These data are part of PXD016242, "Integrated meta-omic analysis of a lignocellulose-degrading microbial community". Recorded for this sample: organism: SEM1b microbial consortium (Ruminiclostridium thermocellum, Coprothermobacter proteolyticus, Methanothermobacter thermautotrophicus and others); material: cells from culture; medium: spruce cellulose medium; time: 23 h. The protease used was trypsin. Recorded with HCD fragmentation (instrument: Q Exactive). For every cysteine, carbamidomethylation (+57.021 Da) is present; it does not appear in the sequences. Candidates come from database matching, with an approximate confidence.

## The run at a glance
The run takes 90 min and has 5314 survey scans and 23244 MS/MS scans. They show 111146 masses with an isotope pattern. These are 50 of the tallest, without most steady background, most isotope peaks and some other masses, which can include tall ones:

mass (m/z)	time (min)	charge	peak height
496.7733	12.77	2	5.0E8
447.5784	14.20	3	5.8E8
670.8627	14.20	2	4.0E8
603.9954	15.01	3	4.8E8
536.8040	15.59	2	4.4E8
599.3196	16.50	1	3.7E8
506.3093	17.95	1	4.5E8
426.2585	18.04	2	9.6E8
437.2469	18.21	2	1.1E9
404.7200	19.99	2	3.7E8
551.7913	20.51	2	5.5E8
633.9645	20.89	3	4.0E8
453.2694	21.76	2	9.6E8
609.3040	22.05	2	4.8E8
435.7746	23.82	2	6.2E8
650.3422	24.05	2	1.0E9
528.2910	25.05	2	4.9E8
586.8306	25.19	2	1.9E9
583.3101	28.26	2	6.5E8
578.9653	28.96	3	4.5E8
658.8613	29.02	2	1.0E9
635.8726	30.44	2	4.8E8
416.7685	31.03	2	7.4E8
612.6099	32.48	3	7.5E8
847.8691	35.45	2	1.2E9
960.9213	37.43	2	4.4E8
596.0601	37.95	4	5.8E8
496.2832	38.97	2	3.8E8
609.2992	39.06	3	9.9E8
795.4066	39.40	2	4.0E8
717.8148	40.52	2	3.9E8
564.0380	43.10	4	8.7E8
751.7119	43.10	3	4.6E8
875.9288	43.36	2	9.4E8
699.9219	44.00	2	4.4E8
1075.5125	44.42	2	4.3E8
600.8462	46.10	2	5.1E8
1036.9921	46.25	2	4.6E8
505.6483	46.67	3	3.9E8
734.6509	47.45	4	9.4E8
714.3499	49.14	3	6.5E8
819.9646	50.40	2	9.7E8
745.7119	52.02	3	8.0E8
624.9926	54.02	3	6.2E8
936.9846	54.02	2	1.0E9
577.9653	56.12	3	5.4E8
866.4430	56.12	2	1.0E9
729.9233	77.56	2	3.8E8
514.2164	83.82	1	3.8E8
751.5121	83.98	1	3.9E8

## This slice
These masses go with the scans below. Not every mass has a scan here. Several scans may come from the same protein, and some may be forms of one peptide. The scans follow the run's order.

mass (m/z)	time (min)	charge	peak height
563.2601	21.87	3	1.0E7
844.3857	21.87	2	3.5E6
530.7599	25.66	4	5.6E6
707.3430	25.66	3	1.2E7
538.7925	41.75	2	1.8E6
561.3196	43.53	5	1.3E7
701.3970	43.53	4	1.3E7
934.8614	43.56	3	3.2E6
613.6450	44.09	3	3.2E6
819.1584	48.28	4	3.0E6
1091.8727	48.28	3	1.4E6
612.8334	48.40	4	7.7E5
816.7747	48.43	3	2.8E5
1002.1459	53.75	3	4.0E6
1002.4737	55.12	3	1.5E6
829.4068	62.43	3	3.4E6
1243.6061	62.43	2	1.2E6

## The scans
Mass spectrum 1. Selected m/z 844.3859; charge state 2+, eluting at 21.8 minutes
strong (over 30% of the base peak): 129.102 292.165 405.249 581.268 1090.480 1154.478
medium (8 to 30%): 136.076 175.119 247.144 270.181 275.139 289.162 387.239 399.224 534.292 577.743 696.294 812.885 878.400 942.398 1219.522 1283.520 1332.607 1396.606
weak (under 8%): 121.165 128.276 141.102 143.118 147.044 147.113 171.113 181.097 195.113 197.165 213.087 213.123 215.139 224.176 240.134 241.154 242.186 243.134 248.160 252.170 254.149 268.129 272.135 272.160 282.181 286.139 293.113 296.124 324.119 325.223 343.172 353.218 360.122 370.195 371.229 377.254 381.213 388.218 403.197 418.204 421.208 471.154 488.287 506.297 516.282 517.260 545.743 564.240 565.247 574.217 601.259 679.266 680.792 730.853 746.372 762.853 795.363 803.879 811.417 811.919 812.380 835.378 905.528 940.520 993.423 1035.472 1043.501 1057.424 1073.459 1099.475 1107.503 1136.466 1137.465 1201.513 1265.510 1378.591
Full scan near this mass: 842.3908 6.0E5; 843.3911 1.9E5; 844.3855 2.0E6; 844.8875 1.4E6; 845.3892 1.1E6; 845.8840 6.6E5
Peptide: YKIEPDM(+15.99)VDYENR
Confidence in the match: high
Peak labels: 136.076 immonium Y; 175.119 y1; 213.087 int. PD; 215.139 int. IE-CO; 242.186 int. KI; 243.134 int. IE; 272.135 y2-NH3; 275.139 b2-NH3; 289.162 y2; 292.165 b2; 293.113 int. YE; 353.218 int. KIE-H2O; 360.122 int. PDM(+15.99); 371.229 int. KIE; 377.254 a3; 387.239 b3-H2O; 388.218 b3-NH3; 405.249 b3; 418.204 y3; 506.297 a4; 516.282 b4-H2O; 517.260 b4-NH3; 534.292 b4; 545.743 b9-NH3++; 564.240 y4-NH3; 574.217 int. PDM(+15.99)VD; 577.743 y9++; 581.268 y4; 679.266 y5-NH3; 696.294 y5; 730.853 y12-CH4SO++; 746.372 b6; 762.853 y12++; 795.363 y6; 835.378 parent-H2O++; 878.400 y7-CH4SO; 942.398 y7; 993.423 y8-CH4SO; 1043.501 b9-CH4SO; 1057.424 y8; 1090.480 b9-NH3; 1107.503 b9; 1136.466 y9-H2O; 1137.465 y9-H2O isotope; 1154.478 y9; 1219.522 y10-CH4SO; 1265.510 y10-H2O; 1283.520 y10; 1332.607 y11-CH4SO; 1378.591 y11-H2O; 1396.606 y11

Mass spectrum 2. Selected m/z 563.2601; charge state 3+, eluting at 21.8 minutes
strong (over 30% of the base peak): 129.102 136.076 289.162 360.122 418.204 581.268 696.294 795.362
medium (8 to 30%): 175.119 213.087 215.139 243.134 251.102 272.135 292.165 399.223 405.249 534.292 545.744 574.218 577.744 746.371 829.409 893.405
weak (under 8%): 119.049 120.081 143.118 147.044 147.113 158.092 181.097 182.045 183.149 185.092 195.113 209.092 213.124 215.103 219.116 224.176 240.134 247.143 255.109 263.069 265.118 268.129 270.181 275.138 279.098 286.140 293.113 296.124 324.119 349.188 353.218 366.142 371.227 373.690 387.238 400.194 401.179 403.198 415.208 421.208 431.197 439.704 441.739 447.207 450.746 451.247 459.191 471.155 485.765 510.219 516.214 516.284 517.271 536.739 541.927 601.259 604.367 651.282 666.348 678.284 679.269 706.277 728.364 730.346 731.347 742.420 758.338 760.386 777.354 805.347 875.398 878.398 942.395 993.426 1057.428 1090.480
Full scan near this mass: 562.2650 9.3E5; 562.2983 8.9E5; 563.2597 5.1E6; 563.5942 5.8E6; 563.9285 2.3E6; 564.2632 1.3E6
The same neutral mass as scan 1, at another charge and at about the same time. The peaks in common include scan 1's y2, y3, y4, y5, y6, y7, y8 and y9++.
Peptide: YKIEPDM(+15.99)VDYENR
Confidence in the match: high
Peak labels: 136.076 immonium Y; 158.092 y1-NH3; 175.119 y1; 185.092 int. PD-CO; 213.087 int. PD; 215.103 int. VD; 215.139 int. IE-CO; 243.134 int. IE; 251.102 int. DY-CO; 263.069 int. DM(+15.99); 265.118 int. YE-CO; 272.135 y2-NH3; 275.138 b2-NH3; 279.098 int. DY; 289.162 y2; 292.165 b2; 293.113 int. YE; 353.218 int. KIE-H2O; 360.122 int. PDM(+15.99); 371.227 int. KIE; 373.690 b6++; 387.238 b3-H2O; 400.194 y3-H2O; 401.179 y3-NH3; 405.249 b3; 418.204 y3; 447.207 b7++; 459.191 int. PDM(+15.99)V; 516.284 b4-H2O; 534.292 b4; 541.927 parent-CH4SO+++; 545.744 b9-NH3++; 574.218 int. PDM(+15.99)VD; 577.744 y9++; 581.268 y4; 678.284 y5-H2O; 679.269 y5-NH3; 696.294 y5; 728.364 b6-H2O; 746.371 b6; 777.354 y6-H2O; 795.362 y6; 829.409 b7-CH4SO; 875.398 b7-H2O; 878.398 y7-CH4SO; 893.405 b7; 942.395 y7; 993.426 y8-CH4SO; 1057.428 y8; 1090.480 b9-NH3

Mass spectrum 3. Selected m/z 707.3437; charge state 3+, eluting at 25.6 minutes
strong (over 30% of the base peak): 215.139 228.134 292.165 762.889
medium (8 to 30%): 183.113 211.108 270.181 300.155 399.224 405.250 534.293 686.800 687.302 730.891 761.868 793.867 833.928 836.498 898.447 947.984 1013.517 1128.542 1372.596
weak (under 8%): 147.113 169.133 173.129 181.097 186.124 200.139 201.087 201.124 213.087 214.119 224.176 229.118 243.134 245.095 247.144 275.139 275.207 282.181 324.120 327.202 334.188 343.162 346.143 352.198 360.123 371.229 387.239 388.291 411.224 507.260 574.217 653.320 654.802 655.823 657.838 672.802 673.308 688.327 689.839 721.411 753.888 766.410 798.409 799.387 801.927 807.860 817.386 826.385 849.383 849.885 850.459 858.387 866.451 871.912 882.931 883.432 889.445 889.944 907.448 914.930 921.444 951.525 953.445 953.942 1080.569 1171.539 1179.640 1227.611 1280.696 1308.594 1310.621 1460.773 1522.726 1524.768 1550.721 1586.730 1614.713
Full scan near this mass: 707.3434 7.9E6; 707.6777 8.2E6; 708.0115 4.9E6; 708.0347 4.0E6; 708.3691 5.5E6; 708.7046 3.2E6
Against scan 2, the neutral mass is about 432.25 Da heavier. Recurring here: that scan's b2, b3 and b4. Shifted by that mass: that scan's y2 to 721.411 (y6 here), y3 to 850.459 (y7 here), y4 to 1013.517 (y8 here), y5 to 1128.542 (y9 here), y6 to 1227.611 (y10 here).
Peptide: YKIEPDM(+15.99)VDYENRVHPV
Confidence in the match: high
Peak labels: 215.139 y2; 275.139 b2-NH3; 292.165 b2; 334.188 y3-H2O; 352.198 y3; 360.123 int. PDM(+15.99); 371.229 int. KIE; 387.239 b3-H2O; 405.250 b3; 507.260 y8++; 534.293 b4; 574.217 int. PDM(+15.99)VD; 721.411 y6; 761.868 y13-CH4SO++; 793.867 y13++; 826.385 y14-CH4SO++; 849.383 y14-H2O++; 849.885 y14-H2O++ isotope; 850.459 y7; 858.387 y14++; 882.931 y15-CH4SO++; 883.432 y15-CH4SO++ isotope; 914.930 y15++; 953.445 b15++; 953.942 b15++ isotope; 1013.517 y8; 1128.542 y9; 1227.611 y10; 1522.726 y13-CH4SO; 1586.730 y13
Looks chimeric with: INVEAAPM(+15.99)TVEDYRELKK/3 at m/z 708.04, with 147.113 y1; 228.134 b2; 275.207 y2; 327.202 b3; 388.291 y3; 836.498 y6; 951.525 y7; 1080.569 y8; 1179.640 y9; 1524.768 y12

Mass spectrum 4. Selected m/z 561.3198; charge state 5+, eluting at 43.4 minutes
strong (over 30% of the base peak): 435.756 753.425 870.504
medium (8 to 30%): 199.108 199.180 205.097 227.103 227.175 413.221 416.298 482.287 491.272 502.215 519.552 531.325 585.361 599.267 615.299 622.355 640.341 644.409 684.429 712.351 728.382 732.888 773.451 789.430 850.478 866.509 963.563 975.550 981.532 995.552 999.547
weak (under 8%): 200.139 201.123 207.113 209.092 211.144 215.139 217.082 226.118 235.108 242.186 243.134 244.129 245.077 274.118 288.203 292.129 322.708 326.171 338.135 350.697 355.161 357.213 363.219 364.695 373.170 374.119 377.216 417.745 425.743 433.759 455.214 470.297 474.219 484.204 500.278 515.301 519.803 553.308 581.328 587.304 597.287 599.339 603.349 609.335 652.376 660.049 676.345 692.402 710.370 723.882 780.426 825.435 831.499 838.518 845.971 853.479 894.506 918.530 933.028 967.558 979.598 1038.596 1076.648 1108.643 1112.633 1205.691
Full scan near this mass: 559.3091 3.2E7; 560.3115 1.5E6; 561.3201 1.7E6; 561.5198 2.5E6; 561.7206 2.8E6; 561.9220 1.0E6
Peptide: ILKDEEPITVRPADLIEPELDKIR
Confidence in the match: high
Peak labels: 199.108 int. EP-CO; 199.180 a2; 200.139 y3-NH3++; 201.123 int. TV; 209.092 int. EP-H2O; 211.144 int. PI; 215.139 int. IT; 217.082 int. DE-CO; 227.103 int. EP; 227.175 b2; 242.186 int. LK; 243.134 int. IE; 244.129 int. KD; 245.077 int. DE; 288.203 y2; 322.708 y5++; 355.161 int. KDE-H2O; 357.213 int. LKD; 364.695 b6++; 373.170 int. KDE; 374.119 int. DEE; 413.221 b7++; 416.298 y3; 435.756 y7++; 455.214 int. PELD; 470.297 b4; 491.272 y8-H2O++; 500.278 y8++; 502.215 int. KDEE; 531.325 y4; 581.328 b5-H2O; 599.339 b5; 622.355 y16+++; 644.409 y5; 660.049 y17+++; 692.402 y18+++; 710.370 b6-H2O; 728.382 b6; 773.451 y6; 780.426 b14-H2O++; 789.430 b14++; 825.435 b7; 845.971 b15++; 853.479 y7-NH3; 870.504 y7; 933.028 y16++; 981.532 y8-H2O; 999.547 y8; 1112.633 y9

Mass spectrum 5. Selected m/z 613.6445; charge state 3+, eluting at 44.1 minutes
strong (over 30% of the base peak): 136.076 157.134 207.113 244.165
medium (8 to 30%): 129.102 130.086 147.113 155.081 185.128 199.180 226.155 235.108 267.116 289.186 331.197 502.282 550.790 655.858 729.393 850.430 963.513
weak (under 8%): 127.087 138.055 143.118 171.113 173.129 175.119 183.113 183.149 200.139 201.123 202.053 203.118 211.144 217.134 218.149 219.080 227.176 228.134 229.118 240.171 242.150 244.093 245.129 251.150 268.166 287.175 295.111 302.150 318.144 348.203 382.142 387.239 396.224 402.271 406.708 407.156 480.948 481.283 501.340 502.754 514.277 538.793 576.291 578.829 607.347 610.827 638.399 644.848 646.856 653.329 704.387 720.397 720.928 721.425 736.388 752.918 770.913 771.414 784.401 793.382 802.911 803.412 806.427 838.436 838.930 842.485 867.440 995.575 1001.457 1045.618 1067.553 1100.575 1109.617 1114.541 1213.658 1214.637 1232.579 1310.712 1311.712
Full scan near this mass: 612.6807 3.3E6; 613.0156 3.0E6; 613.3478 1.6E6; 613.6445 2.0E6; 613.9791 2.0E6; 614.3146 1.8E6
Peptide: YAM(+15.99)FPLHLNEYLSPK
Confidence in the match: high
Peak labels: 129.102 y1-H2O; 130.086 y1-NH3; 136.076 immonium Y; 147.113 y1; 173.129 int. LS-CO; 183.113 int. LS-H2O; 183.149 int. PL-CO; 200.139 int. LN-CO; 201.123 int. LS; 207.113 a2; 211.144 int. PL; 217.134 int. FP-CO; 219.080 int. AM(+15.99); 226.155 y2-H2O; 228.134 int. LN; 235.108 b2; 244.093 int. NE; 244.165 y2; 245.129 int. FP; 251.150 int. LH; 267.116 int. M(+15.99)F-CO; 295.111 int. M(+15.99)F; 318.144 b3-CH4SO; 331.197 y3; 348.203 int. PLH; 382.142 b3; 407.156 int. NEY; 550.790 y9++; 607.347 y5; 646.856 y11-H2O++; 655.858 y11++; 729.393 y12++; 736.388 y6; 770.913 y13-CH4SO++; 771.414 y13-CH4SO++ isotope; 802.911 y13++; 803.412 y13++ isotope; 806.427 y14-CH4SO++; 838.436 y14++; 838.930 y14++ isotope; 850.430 y7; 963.513 y8; 1100.575 y9; 1213.658 y10; 1232.579 b10; 1310.712 y11; 1311.712 y11 isotope
Looks chimeric with: AIFPGIQGGPLM(+15.99)HVIAAK/3 at m/z 612.68, with 185.128 b2; 218.149 y2; 289.186 y3; 402.271 y4; 501.340 y5; 638.399 y6; 995.575 y9; 1109.617 y11

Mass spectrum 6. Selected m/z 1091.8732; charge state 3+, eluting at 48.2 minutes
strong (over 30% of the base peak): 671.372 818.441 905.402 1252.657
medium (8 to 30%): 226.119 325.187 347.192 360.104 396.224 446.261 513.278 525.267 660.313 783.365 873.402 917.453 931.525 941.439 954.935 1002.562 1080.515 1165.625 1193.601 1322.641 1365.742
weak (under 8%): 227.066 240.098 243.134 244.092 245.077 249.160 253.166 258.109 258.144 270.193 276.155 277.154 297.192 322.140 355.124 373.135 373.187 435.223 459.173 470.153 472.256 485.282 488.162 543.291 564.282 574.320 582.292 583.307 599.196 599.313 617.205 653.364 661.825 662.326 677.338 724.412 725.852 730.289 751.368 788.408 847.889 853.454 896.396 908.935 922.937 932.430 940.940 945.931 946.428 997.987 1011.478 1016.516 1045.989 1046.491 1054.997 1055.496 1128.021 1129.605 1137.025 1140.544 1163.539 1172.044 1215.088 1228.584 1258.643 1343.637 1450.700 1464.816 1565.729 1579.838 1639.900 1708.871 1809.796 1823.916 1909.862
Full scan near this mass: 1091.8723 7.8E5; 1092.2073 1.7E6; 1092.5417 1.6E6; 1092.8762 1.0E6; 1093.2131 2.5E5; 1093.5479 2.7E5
Peptide: IRNEM(+15.99)KEYLEQDEDVLSYALFPQVAEK
Confidence in the match: high
Peak labels: 226.119 int. PQ; 227.066 int. DE-H2O; 240.098 int. EQ-H2O; 243.134 int. LE; 244.092 int. NE; 245.077 int. DE; 249.160 int. YL-CO; 253.166 b2-NH3; 258.109 int. EQ; 258.144 y2-H2O; 270.193 b2; 276.155 y2; 277.154 int. YL; 322.140 int. SYA; 325.187 int. PQV; 347.192 y3; 355.124 int. EQD-H2O; 360.104 int. DED; 373.135 int. EQD; 373.187 int. FPQ; 396.224 int. PQVA; 435.223 int. LSYA; 446.261 y4; 459.173 int. DEDV; 472.256 int. FPQV; 485.282 a4; 488.162 int. QDED; 513.278 b4; 525.267 int. PQVAE; 574.320 y5; 653.364 y6-H2O; 660.313 b5; 661.825 b10++; 662.326 b10++ isotope; 671.372 y6; 724.412 b6-CH4SO; 725.852 b11++; 783.365 b12++; 788.408 b6; 818.441 y7; 847.889 b13++; 853.454 b7-CH4SO; 896.396 b14-H2O++; 905.402 b14++; 917.453 b7; 931.525 y8; 945.931 b15-H2O++; 946.428 b15-NH3++; 954.935 b15++; 1002.562 y9; 1011.478 b16++; 1016.516 b8-CH4SO; 1045.989 b17-H2O++; 1046.491 b17-H2O++ isotope; 1054.997 b17++; 1055.496 b17++ isotope; 1080.515 b8; 1128.021 b18-NH3++; 1129.605 b9-CH4SO; 1163.539 b19-NH3++; 1165.625 y10; 1172.044 b19++; 1193.601 b9; 1228.584 b20++; 1252.657 y11; 1258.643 b10-CH4SO; 1322.641 b10; 1365.742 y12; 1450.700 b11; 1464.816 y13; 1565.729 b12; 1579.838 y14; 1708.871 y15; 1809.796 b14; 1823.916 y16

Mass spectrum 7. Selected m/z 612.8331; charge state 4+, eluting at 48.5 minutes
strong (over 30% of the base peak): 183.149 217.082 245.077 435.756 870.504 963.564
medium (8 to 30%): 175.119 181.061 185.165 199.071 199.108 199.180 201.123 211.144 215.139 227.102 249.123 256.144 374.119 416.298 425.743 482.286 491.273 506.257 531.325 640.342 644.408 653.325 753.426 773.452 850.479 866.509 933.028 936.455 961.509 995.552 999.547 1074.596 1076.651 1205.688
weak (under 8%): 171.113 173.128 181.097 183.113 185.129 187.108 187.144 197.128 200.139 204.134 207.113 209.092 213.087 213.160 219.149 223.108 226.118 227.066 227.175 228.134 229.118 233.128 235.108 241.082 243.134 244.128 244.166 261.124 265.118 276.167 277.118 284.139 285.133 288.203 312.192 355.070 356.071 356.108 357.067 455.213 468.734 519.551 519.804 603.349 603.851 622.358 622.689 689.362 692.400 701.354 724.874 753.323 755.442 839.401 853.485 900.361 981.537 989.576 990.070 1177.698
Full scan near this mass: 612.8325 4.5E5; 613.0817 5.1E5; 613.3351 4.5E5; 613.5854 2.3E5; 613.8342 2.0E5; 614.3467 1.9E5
Against scan 4, the neutral mass is about 354.26 Da lighter. The peaks in common include that scan's y5, y6, y7, y7++, y8, y16++, y16+++ and y18+++. Moved by the same mass: scan 4's b5 to 245.077 (b2 here), b6 to 374.119 (b3 here).
Peptide: DEEPITVRPADLIEPELDKIR
Confidence in the match: high
Peak labels: 173.128 int. TV-CO; 175.119 y1; 183.113 int. TV-H2O; 183.149 int. PI-CO; 187.144 int. IT-CO; 197.128 int. IT-H2O; 199.108 int. EP-CO; 199.180 int. LI-CO; 200.139 y3-NH3++; 201.123 int. TV; 209.092 int. EP-H2O; 211.144 int. PI; 215.139 int. IT; 217.082 a2; 227.066 b2-H2O; 227.102 int. EP; 227.175 int. LI; 229.118 int. DL; 243.134 int. IE; 244.128 int. DK; 245.077 b2; 288.203 y2; 312.192 int. PIT; 356.108 b3-H2O; 374.119 b3; 416.298 y3; 435.756 y7++; 455.213 int. PELD; 491.273 y8-H2O++; 519.551 y18++++; 519.804 y18++++ isotope; 531.325 y4; 622.358 y16+++; 622.689 y16+++ isotope; 644.408 y5; 692.400 y18+++; 755.442 y6-H2O; 773.452 y6; 853.485 y7-NH3; 870.504 y7; 933.028 y16++; 981.537 y8-H2O; 989.576 y17++; 990.070 y17++ isotope; 999.547 y8

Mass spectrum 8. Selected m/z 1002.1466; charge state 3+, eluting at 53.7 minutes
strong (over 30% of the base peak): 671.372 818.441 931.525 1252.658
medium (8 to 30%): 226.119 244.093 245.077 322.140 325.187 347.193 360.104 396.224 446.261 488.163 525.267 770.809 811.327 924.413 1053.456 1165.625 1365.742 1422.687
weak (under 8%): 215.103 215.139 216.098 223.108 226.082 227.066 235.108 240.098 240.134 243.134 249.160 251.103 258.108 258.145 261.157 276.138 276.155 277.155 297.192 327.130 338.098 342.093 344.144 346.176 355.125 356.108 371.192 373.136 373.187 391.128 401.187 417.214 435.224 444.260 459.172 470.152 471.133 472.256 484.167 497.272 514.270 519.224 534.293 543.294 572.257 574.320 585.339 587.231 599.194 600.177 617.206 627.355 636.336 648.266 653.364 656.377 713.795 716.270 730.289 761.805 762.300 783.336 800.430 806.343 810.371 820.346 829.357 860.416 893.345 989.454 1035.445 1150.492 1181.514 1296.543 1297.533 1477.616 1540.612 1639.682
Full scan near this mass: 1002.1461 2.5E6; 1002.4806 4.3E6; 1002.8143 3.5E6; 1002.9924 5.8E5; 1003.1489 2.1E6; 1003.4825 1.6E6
Relative to scan 6, this peptide measures about 269.18 Da lighter. Recurring here: that scan's y4, y5, y6, y7, y8, y10, y11 and y12. Shifted by that mass: that scan's b4 to 244.093 (b2 here), b5 to 391.128 (b3 here), b6 to 519.224 (b4 here), b7 to 648.266 (b5 here), b8 to 811.327 (b6 here).
Peptide: NEM(+15.99)KEYLEQDEDVLSYALFPQVAEK
Confidence in the match: high
Peak labels: 215.103 int. DV; 215.139 int. LE-CO; 216.098 a2; 223.108 int. SY-CO; 226.082 b2-H2O; 226.119 int. PQ; 227.066 b2-NH3; 235.108 int. YA; 240.098 int. EQ-H2O; 243.134 int. LE; 244.093 b2; 245.077 int. DE; 249.160 int. YL-CO; 251.103 int. SY; 258.108 int. EQ; 258.145 y2-H2O; 276.138 int. M(+15.99)K; 276.155 y2; 277.155 int. YL; 322.140 int. SYA; 325.187 int. PQV; 327.130 b3-CH4SO; 342.093 int. DED-H2O; 344.144 int. EDV; 347.193 y3; 355.125 int. EQD-H2O; 360.104 int. DED; 371.192 int. LEQ; 373.136 int. EQD; 373.187 int. FPQ; 391.128 b3; 396.224 int. PQVA; 435.224 int. LSYA; 446.261 y4; 459.172 int. DEDV; 472.256 int. FPQV; 488.163 int. QDED; 519.224 b4; 525.267 int. PQVAE; 534.293 int. KEYL; 574.320 y5; 648.266 b5; 653.364 y6-H2O; 671.372 y6; 761.805 b12-H2O++; 762.300 b12-NH3++; 770.809 b12++; 783.336 a6; 800.430 y7-H2O; 811.327 b6; 818.441 y7; 820.346 b13++; 860.416 b7-CH4SO; 924.413 b7; 931.525 y8; 989.454 b8-CH4SO; 1035.445 b8-H2O; 1053.456 b8; 1165.625 y10; 1181.514 b9; 1252.658 y11; 1296.543 b10; 1365.742 y12; 1540.612 b12; 1639.682 b13

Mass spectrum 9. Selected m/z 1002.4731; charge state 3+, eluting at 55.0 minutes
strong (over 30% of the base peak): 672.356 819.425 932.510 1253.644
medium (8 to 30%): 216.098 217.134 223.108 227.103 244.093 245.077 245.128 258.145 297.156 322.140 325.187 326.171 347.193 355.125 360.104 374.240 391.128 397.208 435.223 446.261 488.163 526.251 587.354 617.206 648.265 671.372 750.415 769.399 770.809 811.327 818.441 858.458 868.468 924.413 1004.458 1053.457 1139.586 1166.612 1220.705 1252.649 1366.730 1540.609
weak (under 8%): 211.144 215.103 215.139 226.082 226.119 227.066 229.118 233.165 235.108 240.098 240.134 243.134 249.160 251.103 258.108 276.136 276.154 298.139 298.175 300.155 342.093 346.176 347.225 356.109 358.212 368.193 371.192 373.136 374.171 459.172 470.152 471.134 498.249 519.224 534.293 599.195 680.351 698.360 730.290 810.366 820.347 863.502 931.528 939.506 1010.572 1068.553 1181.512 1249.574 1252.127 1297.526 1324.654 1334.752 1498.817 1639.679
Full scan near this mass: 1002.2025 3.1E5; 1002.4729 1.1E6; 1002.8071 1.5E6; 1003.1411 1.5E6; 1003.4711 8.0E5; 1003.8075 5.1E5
Compared with scan 8, this peptide measures about 0.98 Da heavier. The peaks in common include that scan's b9, b12, b12++, b13, b13++, y2, y3 and y4. Moved by the same mass: scan 8's y6 to 672.356, y7 to 819.425, y8 to 932.510, y10 to 1166.612, y11 to 1253.644.
Peptide: NEM(+15.99)KEYLEQDEDVLSYALFPQ(+0.98)VAEK
Confidence in the match: fairly high
Peak labels: 215.103 int. DV; 215.139 int. LE-CO; 216.098 a2; 217.134 int. FP-CO; 223.108 int. SY-CO; 226.082 b2-H2O; 227.066 b2-NH3; 227.103 int. PQ(+0.98); 229.118 int. Q(+0.98)V; 235.108 int. YA; 240.098 int. EQ-H2O; 243.134 int. LE; 244.093 b2; 245.077 int. DE; 245.128 int. FP; 251.103 int. SY; 258.108 int. EQ; 258.145 y2-H2O; 276.136 int. M(+15.99)K; 276.154 y2; 300.155 int. Q(+0.98)VA; 322.140 int. SYA; 326.171 int. PQ(+0.98)V; 342.093 int. DED-H2O; 347.193 y3; 355.125 int. EQD-H2O; 358.212 int. LFP; 360.104 int. DED; 371.192 int. LEQ; 373.136 int. EQD; 374.171 int. FPQ(+0.98); 391.128 b3; 397.208 int. PQ(+0.98)VA; 435.223 int. LSYA; 446.261 y4; 459.172 int. DEDV; 488.163 int. QDED; 519.224 b4; 526.251 int. PQ(+0.98)VAE; 534.293 int. KEYL; 648.265 b5; 672.356 y6; 770.809 b12++; 811.327 b6; 819.425 y7; 820.347 b13++; 924.413 b7; 932.510 y8; 1053.457 b8; 1166.612 y10; 1181.512 b9; 1253.644 y11; 1366.730 y12; 1540.609 b12; 1639.679 b13

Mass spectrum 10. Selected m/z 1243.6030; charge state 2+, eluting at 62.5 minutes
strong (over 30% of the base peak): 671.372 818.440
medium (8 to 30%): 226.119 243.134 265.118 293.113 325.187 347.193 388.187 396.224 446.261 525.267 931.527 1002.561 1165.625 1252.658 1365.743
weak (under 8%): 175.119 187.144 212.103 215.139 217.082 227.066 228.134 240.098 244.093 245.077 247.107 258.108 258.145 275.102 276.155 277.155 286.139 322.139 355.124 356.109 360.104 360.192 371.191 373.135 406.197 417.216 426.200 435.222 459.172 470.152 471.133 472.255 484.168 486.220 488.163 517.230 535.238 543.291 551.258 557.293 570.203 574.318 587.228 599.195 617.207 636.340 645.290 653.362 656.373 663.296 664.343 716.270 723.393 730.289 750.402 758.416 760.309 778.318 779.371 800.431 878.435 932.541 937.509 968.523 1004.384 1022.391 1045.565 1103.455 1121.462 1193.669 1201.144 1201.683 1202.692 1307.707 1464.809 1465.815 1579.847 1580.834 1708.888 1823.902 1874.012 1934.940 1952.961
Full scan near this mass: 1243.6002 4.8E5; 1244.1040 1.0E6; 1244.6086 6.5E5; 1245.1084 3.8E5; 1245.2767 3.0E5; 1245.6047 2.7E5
Against scan 8, this peptide measures about 518.23 Da lighter. The peaks in common include scan 8's y4, y5, y6, y7, y8, y10, y11 and y12. Moved by the same mass: scan 8's b7 to 406.197 (b3 here), b8 to 535.238 (b4 here), b9 to 663.296 (b5 here), b10 to 778.318 (b6 here), b12 to 1022.391 (b8 here).
Peptide: EYLEQDEDVLSYALFPQVAEK
Confidence in the match: high
Peak labels: 215.139 int. LE-CO; 217.082 int. DE-CO; 226.119 int. PQ; 227.066 int. DE-H2O; 228.134 int. QV; 240.098 int. EQ-H2O; 243.134 int. LE; 244.093 int. QD; 245.077 int. DE; 258.108 int. EQ; 258.145 y2-H2O; 265.118 a2; 275.102 b2-H2O; 276.155 y2; 277.155 int. YL; 293.113 b2; 322.139 int. SYA; 325.187 int. PQV; 347.193 y3; 355.124 int. EQD-H2O; 360.104 int. DED; 371.191 int. LEQ; 373.135 int. EQD; 388.187 b3-H2O; 396.224 int. PQVA; 406.197 b3; 435.222 int. LSYA; 446.261 y4; 459.172 int. DEDV; 472.255 int. FPQV; 486.220 int. LEQD; 488.163 int. QDED; 517.230 b4-H2O; 525.267 int. PQVAE; 535.238 b4; 557.293 y5-NH3; 574.318 y5; 645.290 b5-H2O; 653.362 y6-H2O; 663.296 b5; 671.372 y6; 760.309 b6-H2O; 778.318 b6; 800.431 y7-H2O; 818.440 y7; 931.527 y8; 1002.561 y9; 1004.384 b8-H2O; 1022.391 b8; 1103.455 b9-H2O; 1121.462 b9; 1165.625 y10; 1252.658 y11; 1365.743 y12; 1464.809 y13; 1465.815 y13 isotope; 1579.847 y14; 1708.888 y15; 1823.902 y16; 1934.940 y17-NH3

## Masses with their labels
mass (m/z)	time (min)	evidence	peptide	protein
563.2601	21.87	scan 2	YKIEPDM(+15.99)VDYENR	Conserved carboxylase region (A3DDA7)
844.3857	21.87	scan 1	YKIEPDM(+15.99)VDYENR	Conserved carboxylase region (A3DDA7)
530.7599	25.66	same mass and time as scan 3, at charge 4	YKIEPDM(+15.99)VDYENRVHPV	Conserved carboxylase region (A3DDA7)
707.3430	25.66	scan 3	YKIEPDM(+15.99)VDYENRVHPV	Conserved carboxylase region (A3DDA7)
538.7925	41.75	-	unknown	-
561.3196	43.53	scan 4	ILKDEEPITVRPADLIEPELDKIR	Conserved carboxylase region (A3DDA7)
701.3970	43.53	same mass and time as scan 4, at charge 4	ILKDEEPITVRPADLIEPELDKIR	Conserved carboxylase region (A3DDA7)
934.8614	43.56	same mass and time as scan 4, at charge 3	ILKDEEPITVRPADLIEPELDKIR	Conserved carboxylase region (A3DDA7)
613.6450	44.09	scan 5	YAM(+15.99)FPLHLNEYLSPK	Uroporphyrinogen decarboxylase (URO-D) domain-containing protein (U4QIK4)
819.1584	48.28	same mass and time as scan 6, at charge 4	IRNEM(+15.99)KEYLEQDEDVLSYALFPQVAEK	Conserved carboxylase region (A3DDA7)
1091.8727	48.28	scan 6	IRNEM(+15.99)KEYLEQDEDVLSYALFPQVAEK	Conserved carboxylase region (A3DDA7)
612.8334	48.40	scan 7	DEEPITVRPADLIEPELDKIR	Conserved carboxylase region (A3DDA7)
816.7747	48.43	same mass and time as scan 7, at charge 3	DEEPITVRPADLIEPELDKIR	Conserved carboxylase region (A3DDA7)
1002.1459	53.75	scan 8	NEM(+15.99)KEYLEQDEDVLSYALFPQVAEK	Conserved carboxylase region (A3DDA7)
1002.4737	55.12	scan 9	NEM(+15.99)KEYLEQDEDVLSYALFPQ(+0.98)VAEK	Conserved carboxylase region (A3DDA7)
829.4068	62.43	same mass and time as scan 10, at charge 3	EYLEQDEDVLSYALFPQVAEK	Conserved carboxylase region (A3DDA7)
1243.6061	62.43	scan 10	EYLEQDEDVLSYALFPQVAEK	Conserved carboxylase region (A3DDA7)

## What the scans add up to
- Scans 1, 2, 3, 4, 6, 7, 8, 9 and 10: 7 peptides of Conserved carboxylase region (Cthe_0701, A3DDA7, Acetivibrio thermocellus). These scans cover residues 391-439 and 449-465 of its 465 residues.